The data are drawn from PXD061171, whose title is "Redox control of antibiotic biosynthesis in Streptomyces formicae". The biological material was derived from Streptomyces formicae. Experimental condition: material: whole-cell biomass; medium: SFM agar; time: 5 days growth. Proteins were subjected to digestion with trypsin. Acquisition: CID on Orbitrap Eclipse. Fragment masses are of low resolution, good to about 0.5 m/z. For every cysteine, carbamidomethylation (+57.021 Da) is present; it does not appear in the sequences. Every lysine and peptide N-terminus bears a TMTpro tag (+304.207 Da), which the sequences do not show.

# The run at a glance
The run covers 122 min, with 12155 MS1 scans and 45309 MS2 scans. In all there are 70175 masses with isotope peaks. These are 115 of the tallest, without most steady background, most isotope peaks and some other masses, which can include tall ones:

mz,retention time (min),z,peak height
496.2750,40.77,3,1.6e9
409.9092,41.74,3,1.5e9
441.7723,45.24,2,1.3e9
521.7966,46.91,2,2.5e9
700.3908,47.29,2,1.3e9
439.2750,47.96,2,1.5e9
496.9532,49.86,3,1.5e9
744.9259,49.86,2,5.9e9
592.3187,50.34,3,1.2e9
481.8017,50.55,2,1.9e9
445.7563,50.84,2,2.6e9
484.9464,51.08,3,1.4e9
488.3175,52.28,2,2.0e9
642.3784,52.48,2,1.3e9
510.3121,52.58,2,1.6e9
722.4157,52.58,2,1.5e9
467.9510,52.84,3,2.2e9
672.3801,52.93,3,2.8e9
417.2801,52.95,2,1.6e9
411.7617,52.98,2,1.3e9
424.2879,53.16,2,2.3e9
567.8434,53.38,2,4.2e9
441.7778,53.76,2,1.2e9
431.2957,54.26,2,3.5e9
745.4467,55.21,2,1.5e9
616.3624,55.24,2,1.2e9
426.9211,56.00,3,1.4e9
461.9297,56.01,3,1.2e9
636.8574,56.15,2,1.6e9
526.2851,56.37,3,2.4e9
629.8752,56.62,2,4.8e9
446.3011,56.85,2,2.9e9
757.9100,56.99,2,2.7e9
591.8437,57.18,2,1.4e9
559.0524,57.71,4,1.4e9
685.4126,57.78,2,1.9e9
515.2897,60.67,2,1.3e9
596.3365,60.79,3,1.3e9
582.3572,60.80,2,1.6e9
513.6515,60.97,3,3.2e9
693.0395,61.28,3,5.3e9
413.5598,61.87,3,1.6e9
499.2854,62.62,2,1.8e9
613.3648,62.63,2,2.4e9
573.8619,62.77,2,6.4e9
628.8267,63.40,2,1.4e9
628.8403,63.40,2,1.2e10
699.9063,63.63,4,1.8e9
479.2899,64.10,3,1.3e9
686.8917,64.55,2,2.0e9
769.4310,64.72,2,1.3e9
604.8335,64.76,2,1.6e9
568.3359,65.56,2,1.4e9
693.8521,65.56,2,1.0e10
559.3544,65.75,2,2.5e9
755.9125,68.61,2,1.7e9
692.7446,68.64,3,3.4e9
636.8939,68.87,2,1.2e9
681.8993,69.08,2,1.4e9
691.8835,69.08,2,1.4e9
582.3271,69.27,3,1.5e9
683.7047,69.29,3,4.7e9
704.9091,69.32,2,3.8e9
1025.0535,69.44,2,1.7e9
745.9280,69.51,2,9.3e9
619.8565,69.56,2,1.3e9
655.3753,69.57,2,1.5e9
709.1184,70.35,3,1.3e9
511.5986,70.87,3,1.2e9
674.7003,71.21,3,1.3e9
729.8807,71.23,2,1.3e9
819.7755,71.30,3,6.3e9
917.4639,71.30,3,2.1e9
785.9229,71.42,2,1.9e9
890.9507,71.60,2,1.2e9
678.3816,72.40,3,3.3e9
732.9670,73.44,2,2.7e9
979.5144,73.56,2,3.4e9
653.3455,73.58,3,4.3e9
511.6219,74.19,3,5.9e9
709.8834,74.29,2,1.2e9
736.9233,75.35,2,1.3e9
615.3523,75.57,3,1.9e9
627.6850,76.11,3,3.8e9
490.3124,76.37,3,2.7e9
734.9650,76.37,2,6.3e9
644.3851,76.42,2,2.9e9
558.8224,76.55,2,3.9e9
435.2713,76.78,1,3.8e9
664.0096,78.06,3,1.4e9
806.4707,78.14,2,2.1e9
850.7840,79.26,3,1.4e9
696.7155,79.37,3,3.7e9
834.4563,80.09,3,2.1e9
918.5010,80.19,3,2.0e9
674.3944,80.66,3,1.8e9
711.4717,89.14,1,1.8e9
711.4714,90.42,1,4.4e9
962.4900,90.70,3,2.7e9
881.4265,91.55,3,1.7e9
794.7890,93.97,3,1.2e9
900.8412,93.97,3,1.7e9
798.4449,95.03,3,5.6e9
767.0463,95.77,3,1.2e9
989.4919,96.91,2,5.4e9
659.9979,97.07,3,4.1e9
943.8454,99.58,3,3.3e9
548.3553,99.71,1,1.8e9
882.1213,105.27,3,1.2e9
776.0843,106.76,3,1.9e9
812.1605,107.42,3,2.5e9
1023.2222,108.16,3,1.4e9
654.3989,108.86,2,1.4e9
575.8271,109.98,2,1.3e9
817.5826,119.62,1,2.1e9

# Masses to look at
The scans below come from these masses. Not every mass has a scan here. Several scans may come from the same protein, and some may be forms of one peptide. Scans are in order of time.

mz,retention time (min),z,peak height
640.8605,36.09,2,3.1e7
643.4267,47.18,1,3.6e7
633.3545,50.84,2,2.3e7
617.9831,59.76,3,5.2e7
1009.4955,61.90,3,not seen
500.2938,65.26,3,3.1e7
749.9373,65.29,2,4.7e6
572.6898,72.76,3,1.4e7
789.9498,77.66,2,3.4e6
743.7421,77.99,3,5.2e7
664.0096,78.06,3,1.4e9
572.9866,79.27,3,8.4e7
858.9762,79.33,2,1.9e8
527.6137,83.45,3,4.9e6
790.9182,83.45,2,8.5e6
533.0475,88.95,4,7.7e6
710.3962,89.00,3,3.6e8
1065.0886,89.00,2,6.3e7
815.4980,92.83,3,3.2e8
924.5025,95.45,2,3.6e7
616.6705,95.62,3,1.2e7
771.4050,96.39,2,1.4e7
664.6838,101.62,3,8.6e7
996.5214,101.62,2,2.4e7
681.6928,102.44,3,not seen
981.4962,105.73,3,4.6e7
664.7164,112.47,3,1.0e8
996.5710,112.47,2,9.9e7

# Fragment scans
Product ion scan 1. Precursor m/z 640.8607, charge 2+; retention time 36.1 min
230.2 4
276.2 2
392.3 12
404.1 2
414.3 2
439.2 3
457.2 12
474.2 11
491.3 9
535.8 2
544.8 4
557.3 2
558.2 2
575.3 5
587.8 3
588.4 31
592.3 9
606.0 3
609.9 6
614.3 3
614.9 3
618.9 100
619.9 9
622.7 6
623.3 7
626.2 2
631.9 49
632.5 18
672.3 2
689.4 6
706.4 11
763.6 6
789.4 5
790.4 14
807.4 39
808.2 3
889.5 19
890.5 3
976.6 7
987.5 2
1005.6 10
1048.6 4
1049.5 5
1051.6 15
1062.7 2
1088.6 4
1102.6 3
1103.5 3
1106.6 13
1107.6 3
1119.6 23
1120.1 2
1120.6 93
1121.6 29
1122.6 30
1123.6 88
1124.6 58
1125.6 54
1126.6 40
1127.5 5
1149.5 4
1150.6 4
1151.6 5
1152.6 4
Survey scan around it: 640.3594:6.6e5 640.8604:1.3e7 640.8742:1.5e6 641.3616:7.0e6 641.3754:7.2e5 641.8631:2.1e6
Possible sequences:
1. SVTNTPTTR (99%)
Protein: CblZ, a non-orthologous displasment for Alpha-ribazole-5'-phosphate phosphatase (KY5_2153, A0A291Q614)
Fragment assignments: 276.2 (y2); 392.3 (b1); 457.2 (y4-17); 474.2 (y4); 491.3 (b2); 557.3 (y5-18); 575.3 (y5); 592.3 (b3); 631.9 (precursor-18(2+)); 672.3 (y6-17); 706.4 (b4); 789.4 (b5-18); 790.4 (y7); 807.4 (b5); 889.5 (y8); 890.5 (y8+i); 987.5 (b7-18); 1005.6 (b7); 1088.6 (b8-18); 1106.6 (b8); 1107.6 (b8+i)

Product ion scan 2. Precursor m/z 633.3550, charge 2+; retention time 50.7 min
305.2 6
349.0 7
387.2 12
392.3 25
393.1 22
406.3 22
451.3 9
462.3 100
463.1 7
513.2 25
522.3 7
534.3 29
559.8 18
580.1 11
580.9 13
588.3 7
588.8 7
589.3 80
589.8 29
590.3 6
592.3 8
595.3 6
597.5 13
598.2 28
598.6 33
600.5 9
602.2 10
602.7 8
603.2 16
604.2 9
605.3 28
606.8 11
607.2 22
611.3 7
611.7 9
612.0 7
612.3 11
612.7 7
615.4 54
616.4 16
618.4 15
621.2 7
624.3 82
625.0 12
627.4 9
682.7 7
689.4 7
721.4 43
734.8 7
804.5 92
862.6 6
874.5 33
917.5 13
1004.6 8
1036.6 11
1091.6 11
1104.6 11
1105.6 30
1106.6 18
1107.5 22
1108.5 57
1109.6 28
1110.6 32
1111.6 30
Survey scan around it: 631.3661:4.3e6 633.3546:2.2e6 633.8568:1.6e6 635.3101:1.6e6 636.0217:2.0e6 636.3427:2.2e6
Possible sequences:
1. SVELAAESR (80%)
Protein: Uncharacterized protein (KY5_0160c, A0A291Q100), if the peptide is right
Fragment assignments: 392.3 (b1); 462.3 (y4); 463.1 (y4+i); 592.3 (a3); 602.2 (b3-18); 624.3 (precursor-18(2+)); 804.5 (b5); 874.5 (y8); 1004.6 (b7); 1091.6 (b8)

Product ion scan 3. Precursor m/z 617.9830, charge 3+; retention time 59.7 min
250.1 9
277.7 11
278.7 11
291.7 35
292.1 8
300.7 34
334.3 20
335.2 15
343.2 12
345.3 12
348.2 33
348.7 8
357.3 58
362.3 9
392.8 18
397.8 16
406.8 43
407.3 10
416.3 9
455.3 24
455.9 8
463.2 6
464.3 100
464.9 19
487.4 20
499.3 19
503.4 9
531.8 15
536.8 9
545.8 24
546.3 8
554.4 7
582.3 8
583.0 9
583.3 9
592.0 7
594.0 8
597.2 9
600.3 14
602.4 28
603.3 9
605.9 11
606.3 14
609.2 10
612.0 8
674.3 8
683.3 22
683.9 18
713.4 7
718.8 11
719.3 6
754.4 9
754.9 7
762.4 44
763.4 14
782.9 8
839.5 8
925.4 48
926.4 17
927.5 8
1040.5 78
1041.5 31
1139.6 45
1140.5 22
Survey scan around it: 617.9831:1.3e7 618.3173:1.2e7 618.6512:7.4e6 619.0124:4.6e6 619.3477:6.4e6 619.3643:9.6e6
Possible sequences:
1. GHTLVDYCDAAGIR (99%)
Protein: Oxidoreductase (KY5_4724, A0A291QDQ1)
Fragment assignments: 250.1 (b2(2+)); 300.7 (b3(2+)); 334.3 (a1); 345.3 (y3); 357.3 (b4(2+)); 362.3 (b1); 406.8 (b5(2+)); 416.3 (y4); 463.2 (y8(2+)); 464.3 (b6(2+)); 487.4 (y5); 499.3 (b2); 536.8 (b7-18(2+)); 545.8 (b7(2+)); 582.3 (b3-18); 600.3 (b3); 602.4 (y6); 603.3 (y6+i); 612.0 (precursor-18(3+)); 674.3 (b9-18(2+)); 683.3 (b9(2+)); 713.4 (b4); 718.8 (b10(2+)); 754.4 (b11(2+)); 762.4 (y7); 763.4 (y7+i); 782.9 (b12(2+)); 839.5 (b13(2+)); 925.4 (y8); 926.4 (y8+i); 1040.5 (y9); 1041.5 (y9+i); 1139.6 (y10); 1140.5 (y10+i)

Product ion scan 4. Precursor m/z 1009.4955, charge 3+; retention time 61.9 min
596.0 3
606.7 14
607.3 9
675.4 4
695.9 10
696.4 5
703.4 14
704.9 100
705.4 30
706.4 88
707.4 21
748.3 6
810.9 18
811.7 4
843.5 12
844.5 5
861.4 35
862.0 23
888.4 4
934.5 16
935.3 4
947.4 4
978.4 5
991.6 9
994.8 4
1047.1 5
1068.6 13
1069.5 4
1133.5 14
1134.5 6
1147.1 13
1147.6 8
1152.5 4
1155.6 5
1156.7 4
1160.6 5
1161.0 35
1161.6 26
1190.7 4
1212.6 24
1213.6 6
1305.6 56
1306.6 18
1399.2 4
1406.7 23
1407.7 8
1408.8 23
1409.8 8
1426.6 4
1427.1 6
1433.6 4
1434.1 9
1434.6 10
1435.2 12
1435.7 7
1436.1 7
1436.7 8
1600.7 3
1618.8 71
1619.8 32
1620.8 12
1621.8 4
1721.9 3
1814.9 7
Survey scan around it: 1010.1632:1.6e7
Possible sequences:
1. GQGSGGWAQGDTPDPVGSGPAHPGYLTR (90%)
Protein: Putative esterase (KY5_7363, A0A291QL08)
Fragment assignments: 606.7 (y12(2+)); 695.9 (y14-18(2+)); 704.9 (y14(2+)); 706.4 (y6); 707.4 (y6+i); 748.3 (b6); 810.9 (y16(2+)); 843.5 (y7); 844.5 (y7+i); 861.4 (y17(2+)); 934.5 (b7); 935.3 (b7+i); 947.4 (y19(2+)); 1047.1 (y21(2+)); 1068.6 (y10); 1069.5 (y10+i); 1133.5 (b9); 1134.5 (b9+i); 1155.6 (y11); 1156.7 (y11+i); 1161.0 (b22(2+)); 1190.7 (b10); 1212.6 (y12); 1213.6 (y12+i); 1305.6 (b11); 1306.6 (b11+i); 1406.7 (b12); 1407.7 (b12+i); 1408.8 (y14); 1409.8 (y14+i); 1426.6 (b27(2+)); 1600.7 (b14-18); 1618.8 (b14); 1619.8 (b14+i); 1721.9 (y17); 1814.9 (b16)

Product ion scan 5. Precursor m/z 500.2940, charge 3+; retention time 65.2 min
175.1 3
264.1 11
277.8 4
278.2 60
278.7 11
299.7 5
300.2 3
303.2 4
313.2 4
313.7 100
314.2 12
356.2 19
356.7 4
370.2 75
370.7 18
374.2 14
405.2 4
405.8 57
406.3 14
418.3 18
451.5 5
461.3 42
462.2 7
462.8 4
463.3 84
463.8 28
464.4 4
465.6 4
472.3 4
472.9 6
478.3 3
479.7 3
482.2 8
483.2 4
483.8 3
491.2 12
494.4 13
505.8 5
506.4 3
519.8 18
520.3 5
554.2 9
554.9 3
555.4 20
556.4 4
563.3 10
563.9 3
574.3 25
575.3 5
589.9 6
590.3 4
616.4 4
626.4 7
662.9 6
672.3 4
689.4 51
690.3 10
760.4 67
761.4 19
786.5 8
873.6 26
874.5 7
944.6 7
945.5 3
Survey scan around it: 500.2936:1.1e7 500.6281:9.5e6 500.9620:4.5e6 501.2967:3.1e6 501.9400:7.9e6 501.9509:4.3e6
Possible sequences:
1. LHALADLSAQR (99%)
Protein: chorismate mutase (KY5_7676, A0A291QMI0)
Fragment assignments: 175.1 (y1); 278.2 (b2(2+)); 303.2 (y2); 313.7 (b3(2+)); 356.2 (y3-18); 370.2 (b4(2+)); 374.2 (y3); 405.8 (b5(2+)); 418.3 (b1); 461.3 (y4); 462.2 (y4+i); 463.3 (b6(2+)); 472.9 (y9(2+)); 494.4 (precursor-18(3+)); 519.8 (b7(2+)); 555.4 (b2); 556.4 (b2+i); 563.3 (b8(2+)); 574.3 (y5); 575.3 (y5+i); 626.4 (b3); 662.9 (b10(2+)); 672.3 (y6-17); 689.4 (y6); 690.3 (y6+i); 760.4 (y7); 761.4 (y7+i); 873.6 (y8); 874.5 (y8+i); 944.6 (y9); 945.5 (y9+i)

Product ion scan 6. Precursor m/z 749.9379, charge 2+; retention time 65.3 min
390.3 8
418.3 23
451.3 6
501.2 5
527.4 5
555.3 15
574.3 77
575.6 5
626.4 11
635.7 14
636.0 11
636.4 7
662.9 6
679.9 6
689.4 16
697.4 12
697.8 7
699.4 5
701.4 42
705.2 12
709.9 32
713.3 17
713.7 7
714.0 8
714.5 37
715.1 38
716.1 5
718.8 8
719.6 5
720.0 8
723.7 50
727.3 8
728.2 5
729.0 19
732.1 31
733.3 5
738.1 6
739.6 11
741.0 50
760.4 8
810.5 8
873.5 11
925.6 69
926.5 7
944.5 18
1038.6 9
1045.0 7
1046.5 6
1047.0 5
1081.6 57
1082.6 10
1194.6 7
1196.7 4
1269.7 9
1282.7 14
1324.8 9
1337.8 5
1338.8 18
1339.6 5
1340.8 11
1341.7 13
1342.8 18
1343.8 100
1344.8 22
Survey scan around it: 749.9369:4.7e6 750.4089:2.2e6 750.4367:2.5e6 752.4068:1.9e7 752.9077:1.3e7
Same neutral mass as scan 5, in a different charge state and at about the same time. Recurring here: that scan's b2, b3, b10(2+), y5, y6, y7, y8 and y9.
Possible sequences:
1. LHALADLSAQR (99%)
Protein: chorismate mutase (KY5_7676, A0A291QMI0)
Fragment assignments: 390.3 (a1); 418.3 (b1); 527.4 (a2); 555.3 (b2); 574.3 (y5); 626.4 (b3); 662.9 (b10(2+)); 689.4 (y6); 739.6 (b4); 741.0 (precursor-18(2+)); 760.4 (y7); 810.5 (b5); 873.5 (y8); 925.6 (b6); 944.5 (y9); 1038.6 (b7); 1081.6 (y10); 1082.6 (y10+i); 1196.7 (b9); 1324.8 (b10)

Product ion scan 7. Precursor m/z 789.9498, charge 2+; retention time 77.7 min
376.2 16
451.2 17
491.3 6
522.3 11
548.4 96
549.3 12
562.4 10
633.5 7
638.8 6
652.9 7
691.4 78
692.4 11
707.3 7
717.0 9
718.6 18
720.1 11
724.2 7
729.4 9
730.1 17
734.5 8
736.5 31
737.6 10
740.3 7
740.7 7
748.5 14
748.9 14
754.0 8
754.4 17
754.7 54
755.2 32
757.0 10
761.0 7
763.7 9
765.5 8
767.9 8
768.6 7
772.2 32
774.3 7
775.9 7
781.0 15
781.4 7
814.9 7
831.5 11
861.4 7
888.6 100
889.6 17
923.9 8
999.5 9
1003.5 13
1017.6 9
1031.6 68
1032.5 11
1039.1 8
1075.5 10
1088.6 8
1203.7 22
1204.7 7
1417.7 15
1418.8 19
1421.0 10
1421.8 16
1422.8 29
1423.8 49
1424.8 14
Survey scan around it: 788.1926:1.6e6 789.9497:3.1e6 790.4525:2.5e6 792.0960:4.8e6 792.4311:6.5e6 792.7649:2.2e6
Possible sequences:
1. AWEPGWPK (95%)
Protein: Teneurin-like YD-shell domain-containing protein (KY5_6072, A0A291QH01)
Fragment assignments: 376.2 (b1); 451.2 (y1); 548.4 (y2); 549.3 (y2+i); 562.4 (b2); 691.4 (b3); 692.4 (b3+i); 734.5 (y3); 781.0 (precursor-18(2+)); 888.6 (y5); 889.6 (y5+i); 999.5 (y6-18); 1017.6 (y6); 1031.6 (b6); 1032.5 (b6+i); 1203.7 (y7); 1204.7 (y7+i)

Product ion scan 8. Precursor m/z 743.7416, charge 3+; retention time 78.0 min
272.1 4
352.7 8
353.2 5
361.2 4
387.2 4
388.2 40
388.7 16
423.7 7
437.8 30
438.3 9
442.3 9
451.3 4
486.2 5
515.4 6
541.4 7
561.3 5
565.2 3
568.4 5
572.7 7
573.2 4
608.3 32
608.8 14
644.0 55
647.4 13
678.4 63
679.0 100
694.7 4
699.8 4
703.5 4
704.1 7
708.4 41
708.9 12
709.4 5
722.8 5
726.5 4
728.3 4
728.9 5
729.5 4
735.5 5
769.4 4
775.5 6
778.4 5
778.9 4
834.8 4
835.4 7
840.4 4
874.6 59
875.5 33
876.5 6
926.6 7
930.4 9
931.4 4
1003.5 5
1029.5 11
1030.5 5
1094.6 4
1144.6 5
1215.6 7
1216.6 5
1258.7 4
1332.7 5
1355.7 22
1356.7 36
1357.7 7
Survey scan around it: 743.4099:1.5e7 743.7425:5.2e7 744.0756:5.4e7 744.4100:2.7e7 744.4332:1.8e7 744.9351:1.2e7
Possible sequences:
1. HVYAVPGAQNDVLTVWR (99%)
Protein: Alkaline phosphodiesterase I / Nucleotide pyrophosphatase (KY5_5980, A0A291QHG6)
Fragment assignments: 352.7 (b3(2+)); 361.2 (y2); 388.2 (b4(2+)); 437.8 (b5(2+)); 442.3 (b1); 541.4 (b2); 561.3 (y4); 678.4 (y12(2+)); 728.9 (b11(2+)); 775.5 (b4); 778.4 (b12(2+)); 874.6 (b5); 875.5 (b5+i); 1258.7 (y11); 1355.7 (y12)

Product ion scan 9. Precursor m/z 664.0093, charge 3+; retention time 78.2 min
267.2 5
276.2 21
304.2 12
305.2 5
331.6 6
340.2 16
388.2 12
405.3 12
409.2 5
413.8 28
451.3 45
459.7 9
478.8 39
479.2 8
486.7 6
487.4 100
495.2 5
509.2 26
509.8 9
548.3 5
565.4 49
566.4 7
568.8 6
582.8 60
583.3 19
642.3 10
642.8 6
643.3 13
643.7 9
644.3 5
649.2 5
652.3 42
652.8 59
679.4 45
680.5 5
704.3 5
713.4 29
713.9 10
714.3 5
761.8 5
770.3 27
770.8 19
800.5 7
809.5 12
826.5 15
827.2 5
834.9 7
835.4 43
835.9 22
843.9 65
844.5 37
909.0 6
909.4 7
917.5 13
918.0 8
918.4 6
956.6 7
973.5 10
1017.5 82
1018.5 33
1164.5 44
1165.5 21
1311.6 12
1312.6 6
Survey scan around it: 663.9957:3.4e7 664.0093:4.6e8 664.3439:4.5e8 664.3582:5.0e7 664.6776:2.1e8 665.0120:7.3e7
Possible sequences: no peptide assigned

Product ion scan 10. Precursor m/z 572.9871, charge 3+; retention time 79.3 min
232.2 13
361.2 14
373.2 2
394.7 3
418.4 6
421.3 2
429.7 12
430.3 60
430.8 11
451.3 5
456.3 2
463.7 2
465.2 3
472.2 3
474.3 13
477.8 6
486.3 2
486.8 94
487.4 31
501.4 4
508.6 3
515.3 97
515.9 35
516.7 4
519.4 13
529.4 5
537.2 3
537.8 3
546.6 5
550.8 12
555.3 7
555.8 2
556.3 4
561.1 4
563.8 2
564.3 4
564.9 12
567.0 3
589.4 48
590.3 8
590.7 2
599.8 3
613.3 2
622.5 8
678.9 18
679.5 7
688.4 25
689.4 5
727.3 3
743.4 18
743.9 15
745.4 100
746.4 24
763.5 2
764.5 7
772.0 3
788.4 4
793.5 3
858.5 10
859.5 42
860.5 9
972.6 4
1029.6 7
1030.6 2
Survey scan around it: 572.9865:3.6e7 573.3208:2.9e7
Possible sequences:
1. LTPGDALGVDLEGR (99%)
Protein: Ribulose-5-phosphate 4-epimerase-related epimerase and aldolase (KY5_1763c, A0A291Q4W4)
Fragment assignments: 232.2 (y2); 361.2 (y3); 418.4 (b1); 429.7 (y8(2+)); 465.2 (y9(2+)); 474.3 (y4); 486.8 (b7(2+)); 501.4 (b2-18); 515.3 (b8(2+)); 519.4 (b2); 564.9 (b9(2+)); 589.4 (y5); 590.3 (y5+i); 599.8 (y12(2+)); 622.5 (b10(2+)); 678.9 (b11(2+)); 688.4 (y6); 689.4 (y6+i); 743.4 (b12(2+)); 745.4 (y7); 746.4 (y7+i); 772.0 (b13(2+)); 788.4 (b5); 858.5 (y8); 859.5 (b6); 860.5 (b6+i); 972.6 (b7); 1029.6 (b8); 1030.6 (b8+i)

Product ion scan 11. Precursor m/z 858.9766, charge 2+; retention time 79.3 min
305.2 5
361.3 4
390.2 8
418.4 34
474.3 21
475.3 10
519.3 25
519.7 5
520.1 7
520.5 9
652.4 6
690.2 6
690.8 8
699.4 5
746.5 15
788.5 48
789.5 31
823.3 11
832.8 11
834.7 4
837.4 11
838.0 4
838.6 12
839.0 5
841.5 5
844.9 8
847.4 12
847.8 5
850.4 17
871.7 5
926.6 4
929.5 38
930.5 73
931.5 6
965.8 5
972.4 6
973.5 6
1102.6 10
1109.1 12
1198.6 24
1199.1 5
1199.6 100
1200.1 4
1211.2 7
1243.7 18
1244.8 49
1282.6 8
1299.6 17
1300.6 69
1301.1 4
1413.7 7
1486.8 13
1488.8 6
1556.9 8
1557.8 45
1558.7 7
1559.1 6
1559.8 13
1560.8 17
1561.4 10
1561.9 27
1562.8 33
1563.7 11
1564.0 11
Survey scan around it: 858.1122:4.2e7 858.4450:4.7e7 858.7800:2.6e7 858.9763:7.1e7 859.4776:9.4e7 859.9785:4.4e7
Same neutral mass as scan 10, at another charge and at about the same time. Recurring here: that scan's b1, b2, b5, b7, y3 and y4.
Possible sequences:
1. LTPGDALGVDLEGR (90%)
Protein: Ribulose-5-phosphate 4-epimerase-related epimerase and aldolase (KY5_1763c, A0A291Q4W4)
Fragment assignments: 361.3 (y3); 390.2 (a1); 418.4 (b1); 474.3 (y4); 519.3 (b2); 788.5 (b5); 789.5 (b5+i); 929.5 (y9); 972.4 (b7); 1198.6 (y12); 1243.7 (b10); 1282.6 (y13-17); 1299.6 (y13)

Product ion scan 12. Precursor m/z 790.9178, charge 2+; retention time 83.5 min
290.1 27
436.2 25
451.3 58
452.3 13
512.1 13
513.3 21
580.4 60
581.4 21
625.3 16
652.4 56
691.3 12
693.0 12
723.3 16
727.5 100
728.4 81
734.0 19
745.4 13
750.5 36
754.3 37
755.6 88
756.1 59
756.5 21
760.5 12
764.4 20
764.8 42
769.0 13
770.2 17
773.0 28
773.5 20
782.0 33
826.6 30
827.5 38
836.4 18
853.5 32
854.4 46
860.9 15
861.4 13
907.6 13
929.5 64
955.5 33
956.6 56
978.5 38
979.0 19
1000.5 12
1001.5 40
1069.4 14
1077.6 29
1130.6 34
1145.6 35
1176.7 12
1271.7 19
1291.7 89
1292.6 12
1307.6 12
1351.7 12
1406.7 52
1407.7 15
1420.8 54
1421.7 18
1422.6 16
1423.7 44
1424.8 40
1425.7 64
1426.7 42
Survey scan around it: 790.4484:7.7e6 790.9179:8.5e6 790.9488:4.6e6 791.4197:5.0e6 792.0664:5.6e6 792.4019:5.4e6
Possible sequences:
1. MTDALAAVVDDR (99%)
Protein: Uncharacterized protein (KY5_0160c, A0A291Q100)
Fragment assignments: 290.1 (y2); 436.2 (b1); 652.4 (b3); 723.3 (b4); 745.4 (y7); 782.0 (precursor-18(2+)); 836.4 (b5); 907.6 (b6); 929.5 (y9); 978.5 (b7); 1077.6 (b8); 1145.6 (y11); 1176.7 (b9); 1291.7 (b10); 1292.6 (b10+i); 1406.7 (b11); 1407.7 (b11+i)

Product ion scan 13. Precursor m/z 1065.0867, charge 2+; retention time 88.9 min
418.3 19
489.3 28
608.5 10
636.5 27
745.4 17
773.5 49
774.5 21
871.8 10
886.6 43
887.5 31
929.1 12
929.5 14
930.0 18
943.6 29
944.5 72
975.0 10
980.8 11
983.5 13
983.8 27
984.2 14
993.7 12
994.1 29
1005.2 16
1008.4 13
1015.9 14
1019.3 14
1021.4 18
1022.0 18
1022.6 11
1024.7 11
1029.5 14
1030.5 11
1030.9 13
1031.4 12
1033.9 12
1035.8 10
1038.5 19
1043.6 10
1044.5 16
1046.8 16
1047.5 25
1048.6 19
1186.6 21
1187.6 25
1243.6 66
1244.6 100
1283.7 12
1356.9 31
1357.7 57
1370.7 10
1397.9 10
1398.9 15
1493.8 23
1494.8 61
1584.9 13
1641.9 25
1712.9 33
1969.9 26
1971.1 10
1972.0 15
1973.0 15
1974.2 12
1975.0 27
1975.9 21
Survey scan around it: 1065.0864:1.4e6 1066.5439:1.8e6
Possible sequences:
1. LAFHLGPEITAELSGNR (90%)
Protein: Uncharacterized protein (KY5_0160c, A0A291Q100)
Fragment assignments: 418.3 (b1); 489.3 (b2); 608.5 (a3); 636.5 (b3); 745.4 (a4); 773.5 (b4); 774.5 (b4+i); 886.6 (b5); 887.5 (b5+i); 943.6 (b6); 1022.6 (b7-18); 1186.6 (y11); 1243.6 (y12); 1356.9 (y13); 1493.8 (y14)

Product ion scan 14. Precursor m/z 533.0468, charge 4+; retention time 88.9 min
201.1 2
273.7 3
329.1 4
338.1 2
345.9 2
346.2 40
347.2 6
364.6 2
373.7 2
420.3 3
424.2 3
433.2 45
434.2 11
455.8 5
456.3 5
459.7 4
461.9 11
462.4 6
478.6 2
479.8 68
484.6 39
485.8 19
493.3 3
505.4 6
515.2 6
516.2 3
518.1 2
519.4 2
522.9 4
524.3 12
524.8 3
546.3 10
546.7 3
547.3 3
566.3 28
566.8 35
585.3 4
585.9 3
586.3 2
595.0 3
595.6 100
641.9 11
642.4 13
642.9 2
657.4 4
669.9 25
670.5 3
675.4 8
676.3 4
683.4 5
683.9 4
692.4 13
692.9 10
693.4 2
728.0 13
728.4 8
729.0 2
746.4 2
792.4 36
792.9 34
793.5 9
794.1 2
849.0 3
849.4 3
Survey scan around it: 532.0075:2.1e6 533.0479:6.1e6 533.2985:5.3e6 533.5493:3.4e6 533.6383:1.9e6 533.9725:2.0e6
Possible sequences:
1. LAFHLGPEITAELSGNR (99%)
Protein: Uncharacterized protein (KY5_0160c, A0A291Q100)
Fragment assignments: 346.2 (y3); 433.2 (y4); 434.2 (y4+i); 546.3 (y5); 641.9 (b9(2+)); 657.4 (y6-18); 669.9 (y13-18(2+)); 675.4 (y6); 676.3 (y6+i); 692.4 (b10(2+)); 728.0 (b11(2+)); 746.4 (y7); 792.4 (b12(2+)); 849.0 (b13(2+))

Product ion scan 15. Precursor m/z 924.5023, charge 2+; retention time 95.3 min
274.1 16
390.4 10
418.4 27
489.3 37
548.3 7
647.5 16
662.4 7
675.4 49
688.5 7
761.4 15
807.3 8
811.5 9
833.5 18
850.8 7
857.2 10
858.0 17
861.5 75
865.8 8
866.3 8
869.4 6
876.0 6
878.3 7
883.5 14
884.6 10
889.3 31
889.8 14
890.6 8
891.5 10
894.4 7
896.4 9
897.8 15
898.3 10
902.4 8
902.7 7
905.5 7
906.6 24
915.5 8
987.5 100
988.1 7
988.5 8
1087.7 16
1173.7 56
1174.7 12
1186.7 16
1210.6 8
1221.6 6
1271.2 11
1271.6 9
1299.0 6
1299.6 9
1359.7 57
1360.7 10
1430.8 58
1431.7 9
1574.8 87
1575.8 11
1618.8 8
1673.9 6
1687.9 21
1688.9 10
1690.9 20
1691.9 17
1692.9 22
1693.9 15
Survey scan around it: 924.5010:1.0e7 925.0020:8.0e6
Possible sequences:
1. LAWWPEVTATDVR (99%)
Protein: Uncharacterized protein (KY5_0160c, A0A291Q100)
Fragment assignments: 274.1 (y2); 390.4 (a1); 418.4 (b1); 489.3 (b2); 647.5 (a3); 662.4 (y6); 675.4 (b3); 761.4 (y7); 833.5 (a4); 861.5 (b4); 915.5 (precursor-18(2+)); 987.5 (y9); 1087.7 (b6); 1173.7 (y10); 1174.7 (y10+i); 1186.7 (b7); 1359.7 (y11); 1360.7 (y11+i); 1430.8 (y12); 1431.7 (y12+i); 1574.8 (b11); 1575.8 (b11+i); 1673.9 (b12)

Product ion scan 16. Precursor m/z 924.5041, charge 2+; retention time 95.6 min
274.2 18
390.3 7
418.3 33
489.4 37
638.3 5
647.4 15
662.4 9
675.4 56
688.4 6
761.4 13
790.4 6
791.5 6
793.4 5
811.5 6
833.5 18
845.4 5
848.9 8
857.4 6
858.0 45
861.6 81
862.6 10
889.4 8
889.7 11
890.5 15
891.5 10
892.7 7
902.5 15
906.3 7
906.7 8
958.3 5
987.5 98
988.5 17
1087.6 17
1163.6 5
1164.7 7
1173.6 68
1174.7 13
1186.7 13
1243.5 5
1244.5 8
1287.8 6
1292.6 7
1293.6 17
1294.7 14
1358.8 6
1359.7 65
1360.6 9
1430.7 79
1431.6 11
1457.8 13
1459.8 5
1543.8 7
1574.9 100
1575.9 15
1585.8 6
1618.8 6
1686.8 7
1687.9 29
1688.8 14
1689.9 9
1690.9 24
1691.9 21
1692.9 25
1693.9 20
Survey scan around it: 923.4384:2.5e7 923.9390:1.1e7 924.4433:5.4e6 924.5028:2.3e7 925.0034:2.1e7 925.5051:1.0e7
The same precursor as scan 15 and at about the same time. The peaks in common include that scan's b11, y2, y6, y7, y9, y10, y11 and y12.
Possible sequences:
1. LAWWPEVTATDVR (99%)
Protein: Uncharacterized protein (KY5_0160c, A0A291Q100)
Fragment assignments: 274.2 (y2); 390.3 (a1); 418.3 (b1); 489.4 (b2); 647.4 (a3); 662.4 (y6); 675.4 (b3); 761.4 (y7); 833.5 (a4); 861.6 (b4); 862.6 (b4+i); 890.5 (y8); 891.5 (y8+i); 987.5 (y9); 988.5 (y9+i); 1087.6 (b6); 1173.6 (y10); 1174.7 (y10+i); 1186.7 (b7); 1287.8 (b8); 1358.8 (b9); 1359.7 (y11); 1360.6 (y11+i); 1430.7 (y12); 1431.6 (y12+i); 1459.8 (b10); 1574.9 (b11); 1575.9 (b11+i)

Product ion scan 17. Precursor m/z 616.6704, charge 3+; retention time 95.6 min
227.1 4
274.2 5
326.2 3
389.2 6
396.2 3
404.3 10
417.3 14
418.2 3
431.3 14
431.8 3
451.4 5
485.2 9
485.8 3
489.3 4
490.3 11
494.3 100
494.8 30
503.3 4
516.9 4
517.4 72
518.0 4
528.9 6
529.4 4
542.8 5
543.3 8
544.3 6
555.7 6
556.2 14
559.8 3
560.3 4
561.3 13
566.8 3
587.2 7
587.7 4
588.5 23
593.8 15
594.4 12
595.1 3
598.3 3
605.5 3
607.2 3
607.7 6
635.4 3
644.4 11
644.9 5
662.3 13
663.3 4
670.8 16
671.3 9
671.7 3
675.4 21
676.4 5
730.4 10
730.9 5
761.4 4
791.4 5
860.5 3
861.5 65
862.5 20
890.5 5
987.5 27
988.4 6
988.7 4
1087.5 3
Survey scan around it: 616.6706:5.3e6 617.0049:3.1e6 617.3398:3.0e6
Same neutral mass as scan 15, in a different charge state and at about the same time. Recurring here: scan 15's b2, b3, b4, y2, y6, y7 and y9.
Possible sequences:
1. LAWWPEVTATDVR (99%)
Protein: Uncharacterized protein (KY5_0160c, A0A291Q100)
Fragment assignments: 274.2 (y2); 389.2 (y3); 431.3 (b4(2+)); 489.3 (b2); 490.3 (y4); 494.3 (y9(2+)); 543.3 (y5-18); 561.3 (y5); 587.2 (y10(2+)); 593.8 (b7(2+)); 635.4 (b8-18(2+)); 644.4 (b8(2+) or y6-18); 662.3 (y6); 663.3 (y6+i); 670.8 (b9-18(2+)); 675.4 (b3); 676.4 (b3+i); 730.4 (b10(2+)); 761.4 (y7); 861.5 (b4); 862.5 (b4+i); 890.5 (y8); 987.5 (y9); 988.4 (y9+i)

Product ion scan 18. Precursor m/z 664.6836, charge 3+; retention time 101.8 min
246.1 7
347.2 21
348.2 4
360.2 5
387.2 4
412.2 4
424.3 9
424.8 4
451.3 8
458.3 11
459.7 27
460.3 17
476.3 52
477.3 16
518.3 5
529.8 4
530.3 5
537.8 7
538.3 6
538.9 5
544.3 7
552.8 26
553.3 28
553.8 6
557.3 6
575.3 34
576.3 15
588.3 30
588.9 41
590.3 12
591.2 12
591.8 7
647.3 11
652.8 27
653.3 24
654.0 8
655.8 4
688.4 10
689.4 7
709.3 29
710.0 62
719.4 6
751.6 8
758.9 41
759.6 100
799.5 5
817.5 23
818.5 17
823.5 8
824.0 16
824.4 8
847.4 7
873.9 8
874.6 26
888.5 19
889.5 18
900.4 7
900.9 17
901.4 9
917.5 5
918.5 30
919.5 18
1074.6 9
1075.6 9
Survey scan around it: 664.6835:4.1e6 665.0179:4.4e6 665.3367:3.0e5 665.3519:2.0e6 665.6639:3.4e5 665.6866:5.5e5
Possible sequences:
1. DAVEQAWAELVETAR (99%)
Protein: Ribulose-5-phosphate 4-epimerase-related epimerase and aldolase (KY5_1763c, A0A291Q4W4)
Fragment assignments: 347.2 (y3); 424.3 (b5(2+)); 458.3 (y4-18); 459.7 (b6(2+)); 476.3 (y4); 477.3 (y4+i); 537.8 (y9(2+)); 552.8 (b7(2+)); 557.3 (y5-18); 575.3 (y5); 576.3 (y5+i); 588.3 (b8(2+)); 590.3 (b3); 652.8 (b9(2+)); 688.4 (y6); 709.3 (b10(2+)); 719.4 (b4); 751.6 (y13(2+)); 758.9 (b11(2+)); 817.5 (y7); 823.5 (b12(2+)); 847.4 (b5); 873.9 (b13(2+)); 888.5 (y8); 901.4 (b6-17); 918.5 (b6); 919.5 (b6+i); 1074.6 (y9)

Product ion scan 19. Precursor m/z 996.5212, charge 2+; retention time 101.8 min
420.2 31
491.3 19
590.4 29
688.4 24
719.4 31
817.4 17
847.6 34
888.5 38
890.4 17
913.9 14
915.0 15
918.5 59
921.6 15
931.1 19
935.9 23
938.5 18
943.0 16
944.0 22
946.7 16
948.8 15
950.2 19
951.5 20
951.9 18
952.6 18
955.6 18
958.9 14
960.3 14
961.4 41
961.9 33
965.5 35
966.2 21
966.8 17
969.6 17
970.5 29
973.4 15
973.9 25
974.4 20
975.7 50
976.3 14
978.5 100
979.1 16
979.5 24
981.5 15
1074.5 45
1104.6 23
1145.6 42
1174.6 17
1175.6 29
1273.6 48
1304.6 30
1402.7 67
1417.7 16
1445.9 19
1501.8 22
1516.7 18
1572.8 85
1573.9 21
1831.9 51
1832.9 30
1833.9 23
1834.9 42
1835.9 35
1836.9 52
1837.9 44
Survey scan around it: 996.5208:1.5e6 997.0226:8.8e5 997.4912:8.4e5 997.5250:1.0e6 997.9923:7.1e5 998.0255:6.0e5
Same neutral mass as scan 18, in a different charge state and at about the same time. The peaks in common include that scan's b3, b4, b5, b6, y6, y7, y8 and y9.
Possible sequences:
1. DAVEQAWAELVETAR (99%)
Protein: Ribulose-5-phosphate 4-epimerase-related epimerase and aldolase (KY5_1763c, A0A291Q4W4)
Fragment assignments: 420.2 (b1); 491.3 (b2); 590.4 (b3); 688.4 (y6); 719.4 (b4); 817.4 (y7); 847.6 (b5); 888.5 (y8); 890.4 (a6); 918.5 (b6); 1074.5 (y9); 1104.6 (b7); 1145.6 (y10); 1175.6 (b8); 1273.6 (y11); 1304.6 (b9); 1402.7 (y12); 1417.7 (b10); 1501.8 (y13); 1516.7 (b11); 1572.8 (y14); 1573.9 (y14+i)

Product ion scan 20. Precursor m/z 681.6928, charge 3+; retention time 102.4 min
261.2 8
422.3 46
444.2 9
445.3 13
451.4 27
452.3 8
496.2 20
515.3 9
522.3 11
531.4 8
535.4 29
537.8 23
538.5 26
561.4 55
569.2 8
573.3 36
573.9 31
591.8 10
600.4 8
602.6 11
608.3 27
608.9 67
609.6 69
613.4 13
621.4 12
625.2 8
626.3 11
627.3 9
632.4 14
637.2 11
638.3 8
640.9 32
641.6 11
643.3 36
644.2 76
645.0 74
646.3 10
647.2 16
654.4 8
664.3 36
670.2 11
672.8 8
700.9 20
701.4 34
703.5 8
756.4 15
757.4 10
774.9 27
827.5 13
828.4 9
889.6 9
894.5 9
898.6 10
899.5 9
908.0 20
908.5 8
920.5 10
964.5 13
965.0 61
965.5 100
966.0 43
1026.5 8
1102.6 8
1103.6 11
Possible sequences:
1. LLDGWQGAAALFEHNP (90%)
Protein: Uncharacterized protein (KY5_0160c, A0A291Q100)
Fragment assignments: 496.2 (y4); 531.4 (b2); 573.3 (b8(2+)); 608.9 (b9(2+)); 625.2 (y5-18); 626.3 (y5-17); 643.3 (y5); 644.2 (b10(2+)); 646.3 (b3); 700.9 (b11(2+)); 703.5 (b4); 756.4 (y6); 774.9 (b12(2+)); 827.5 (y7); 828.4 (y7+i); 889.6 (b5); 898.6 (y8 or b14-18(2+)); 908.0 (b14(2+)); 965.0 (b15(2+)); 1026.5 (y10)

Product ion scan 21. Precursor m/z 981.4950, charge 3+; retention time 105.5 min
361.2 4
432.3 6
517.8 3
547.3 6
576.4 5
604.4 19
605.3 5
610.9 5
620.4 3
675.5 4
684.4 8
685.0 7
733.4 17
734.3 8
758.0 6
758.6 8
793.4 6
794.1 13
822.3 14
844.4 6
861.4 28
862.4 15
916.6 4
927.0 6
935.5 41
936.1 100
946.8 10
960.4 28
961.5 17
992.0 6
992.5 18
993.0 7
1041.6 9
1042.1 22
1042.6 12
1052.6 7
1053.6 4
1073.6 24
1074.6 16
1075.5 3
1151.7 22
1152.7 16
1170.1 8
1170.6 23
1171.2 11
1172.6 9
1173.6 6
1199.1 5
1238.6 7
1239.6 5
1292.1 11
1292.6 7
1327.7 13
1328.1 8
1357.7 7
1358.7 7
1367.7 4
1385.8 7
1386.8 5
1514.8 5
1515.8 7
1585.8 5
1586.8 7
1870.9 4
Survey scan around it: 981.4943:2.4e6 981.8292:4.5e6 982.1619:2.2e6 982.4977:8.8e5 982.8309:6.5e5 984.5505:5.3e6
Possible sequences:
1. LADAGQYAGHPAEGPETDLPYGPRR (90%)
Protein: Cytochrome ubiquinol oxidase subunit I (J4032_12390, A0ABY3WI06)
Fragment assignments: 604.4 (b3); 605.3 (b3+i); 675.5 (b4); 793.4 (b13(2+)); 822.3 (b14(2+)); 861.4 (b15-18(2+)); 960.4 (y18(2+)); 1042.1 (y19(2+)); 1151.7 (b9); 1152.7 (b9+i); 1170.1 (y22(2+)); 1357.7 (y12); 1367.7 (b11-18); 1385.8 (b11); 1386.8 (b11+i); 1585.8 (b13)

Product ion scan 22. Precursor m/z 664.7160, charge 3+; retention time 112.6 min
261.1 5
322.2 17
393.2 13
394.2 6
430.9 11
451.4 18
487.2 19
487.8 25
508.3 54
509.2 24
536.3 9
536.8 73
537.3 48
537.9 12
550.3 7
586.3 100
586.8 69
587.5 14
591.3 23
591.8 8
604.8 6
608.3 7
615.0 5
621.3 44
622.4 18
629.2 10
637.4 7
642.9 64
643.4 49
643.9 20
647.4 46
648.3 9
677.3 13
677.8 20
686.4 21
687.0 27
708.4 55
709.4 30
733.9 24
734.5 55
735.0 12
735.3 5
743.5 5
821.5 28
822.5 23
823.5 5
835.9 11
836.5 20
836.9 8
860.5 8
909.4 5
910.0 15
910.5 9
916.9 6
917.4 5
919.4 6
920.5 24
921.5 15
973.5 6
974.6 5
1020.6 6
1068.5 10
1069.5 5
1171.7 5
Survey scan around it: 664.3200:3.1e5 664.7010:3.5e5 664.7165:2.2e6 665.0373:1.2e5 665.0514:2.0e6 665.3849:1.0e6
Possible sequences:
1. TPELDLVVLSLDAFR (99%)
Protein: Polymerase nucleotidyl transferase domain-containing protein (KY5_4163, A0A291QBU9)
Fragment assignments: 322.2 (y2); 393.2 (y3); 430.9 (b5(2+)); 508.3 (y4); 509.2 (y4+i); 536.8 (b7(2+)); 586.3 (b8(2+)); 621.3 (y5); 622.4 (y5+i); 642.9 (b9(2+)); 686.4 (b10(2+)); 708.4 (y6); 709.4 (y6+i); 821.5 (y7); 836.5 (b13(2+)); 860.5 (b5); 909.4 (b14(2+)); 920.5 (y8); 921.5 (y8+i); 973.5 (b6); 1171.7 (b8)

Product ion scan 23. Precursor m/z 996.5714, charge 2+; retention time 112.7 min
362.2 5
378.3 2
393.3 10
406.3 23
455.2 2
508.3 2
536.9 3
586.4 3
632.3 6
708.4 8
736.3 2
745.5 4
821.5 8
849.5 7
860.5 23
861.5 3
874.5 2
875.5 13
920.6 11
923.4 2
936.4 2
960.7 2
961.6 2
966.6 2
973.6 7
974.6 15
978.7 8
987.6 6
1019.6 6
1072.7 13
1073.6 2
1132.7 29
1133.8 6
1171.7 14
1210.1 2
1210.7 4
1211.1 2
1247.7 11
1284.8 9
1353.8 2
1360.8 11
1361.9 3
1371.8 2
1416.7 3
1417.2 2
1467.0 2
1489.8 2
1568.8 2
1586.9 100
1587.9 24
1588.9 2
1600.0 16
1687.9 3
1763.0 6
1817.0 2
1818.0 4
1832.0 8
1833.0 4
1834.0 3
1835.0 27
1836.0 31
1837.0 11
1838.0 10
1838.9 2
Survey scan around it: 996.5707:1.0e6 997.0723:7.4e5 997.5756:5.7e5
The same neutral mass as scan 22, at another charge and at about the same time. Shared peaks include scan 22's b5, b6, b8, y3, y4, y6, y7 and y8.
Possible sequences:
1. TPELDLVVLSLDAFR (99%)
Protein: Polymerase nucleotidyl transferase domain-containing protein (KY5_4163, A0A291QBU9)
Fragment assignments: 378.3 (a1); 393.3 (y3); 406.3 (b1); 508.3 (y4); 632.3 (b3); 708.4 (y6); 745.5 (b4); 821.5 (y7); 860.5 (b5); 861.5 (b5+i); 920.6 (y8); 973.6 (b6); 987.6 (precursor-18(2+)); 1019.6 (y9); 1072.7 (b7); 1073.6 (b7+i); 1132.7 (y10); 1133.8 (y10+i); 1171.7 (b8); 1247.7 (y11); 1284.8 (b9); 1353.8 (b10-18); 1360.8 (y12); 1361.9 (y12+i); 1371.8 (b10); 1467.0 (b11-18); 1489.8 (y13); 1586.9 (y14); 1587.9 (y14+i); 1600.0 (b12); 1818.0 (b14)

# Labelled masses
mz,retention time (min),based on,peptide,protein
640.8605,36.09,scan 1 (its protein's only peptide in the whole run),SVTNTPTTR,"CblZ, a non-orthologous displasment for Alpha-ribazole-5'-phosphate phosphatase (A0A291Q614) (rests on one peptide)"
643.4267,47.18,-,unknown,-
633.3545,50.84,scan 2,SVELAAESR (uncertain),"Uncharacterized protein (A0A291Q100), if the peptide is right"
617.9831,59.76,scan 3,GHTLVDYCDAAGIR,Oxidoreductase (A0A291QDQ1)
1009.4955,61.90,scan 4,GQGSGGWAQGDTPDPVGSGPAHPGYLTR,Putative esterase (A0A291QL08)
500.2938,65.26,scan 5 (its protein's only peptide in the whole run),LHALADLSAQR,chorismate mutase (A0A291QMI0) (rests on one peptide)
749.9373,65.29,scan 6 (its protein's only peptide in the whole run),LHALADLSAQR,chorismate mutase (A0A291QMI0) (rests on one peptide)
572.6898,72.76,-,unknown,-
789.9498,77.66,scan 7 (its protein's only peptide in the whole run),AWEPGWPK,Teneurin-like YD-shell domain-containing protein (A0A291QH01) (rests on one peptide)
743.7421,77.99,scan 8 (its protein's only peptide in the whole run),HVYAVPGAQNDVLTVWR,Alkaline phosphodiesterase I / Nucleotide pyrophosphatase (A0A291QHG6) (rests on one peptide)
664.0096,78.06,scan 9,unknown,-
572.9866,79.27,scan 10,LTPGDALGVDLEGR,Ribulose-5-phosphate 4-epimerase-related epimerase and aldolase (A0A291Q4W4)
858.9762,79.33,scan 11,LTPGDALGVDLEGR,Ribulose-5-phosphate 4-epimerase-related epimerase and aldolase (A0A291Q4W4)
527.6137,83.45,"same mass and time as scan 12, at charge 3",MTDALAAVVDDR,Uncharacterized protein (A0A291Q100)
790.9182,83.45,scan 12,MTDALAAVVDDR,Uncharacterized protein (A0A291Q100)
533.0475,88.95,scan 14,LAFHLGPEITAELSGNR,Uncharacterized protein (A0A291Q100)
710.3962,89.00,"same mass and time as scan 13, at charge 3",LAFHLGPEITAELSGNR,Uncharacterized protein (A0A291Q100)
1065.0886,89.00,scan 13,LAFHLGPEITAELSGNR,Uncharacterized protein (A0A291Q100)
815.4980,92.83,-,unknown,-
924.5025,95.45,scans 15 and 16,LAWWPEVTATDVR,Uncharacterized protein (A0A291Q100)
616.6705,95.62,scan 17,LAWWPEVTATDVR,Uncharacterized protein (A0A291Q100)
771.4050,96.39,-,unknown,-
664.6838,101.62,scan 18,DAVEQAWAELVETAR,Ribulose-5-phosphate 4-epimerase-related epimerase and aldolase (A0A291Q4W4)
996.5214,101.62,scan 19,DAVEQAWAELVETAR,Ribulose-5-phosphate 4-epimerase-related epimerase and aldolase (A0A291Q4W4)
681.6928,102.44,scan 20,LLDGWQGAAALFEHNP,Uncharacterized protein (A0A291Q100)
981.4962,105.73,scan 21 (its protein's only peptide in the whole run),LADAGQYAGHPAEGPETDLPYGPRR,Cytochrome ubiquinol oxidase subunit I (A0ABY3WI06) (rests on one peptide)
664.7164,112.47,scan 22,TPELDLVVLSLDAFR,Polymerase nucleotidyl transferase domain-containing protein (A0A291QBU9)
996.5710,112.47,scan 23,TPELDLVVLSLDAFR,Polymerase nucleotidyl transferase domain-containing protein (A0A291QBU9)

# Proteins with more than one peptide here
- Scans 10, 11, 18 and 19: 2 peptides of Ribulose-5-phosphate 4-epimerase-related epimerase and aldolase (KY5_1763c, A0A291Q4W4). These scans cover residues 22-36 and 71-84 of its 235 residues.
- Scans 12, 13, 14, 15, 16, 17 and 20: 4 peptides of Uncharacterized protein (KY5_0160c, A0A291Q100). These scans cover residues 191-206, 318-329, 368-380 and 566-582 of its 653 residues. Scan 2 may belong here too.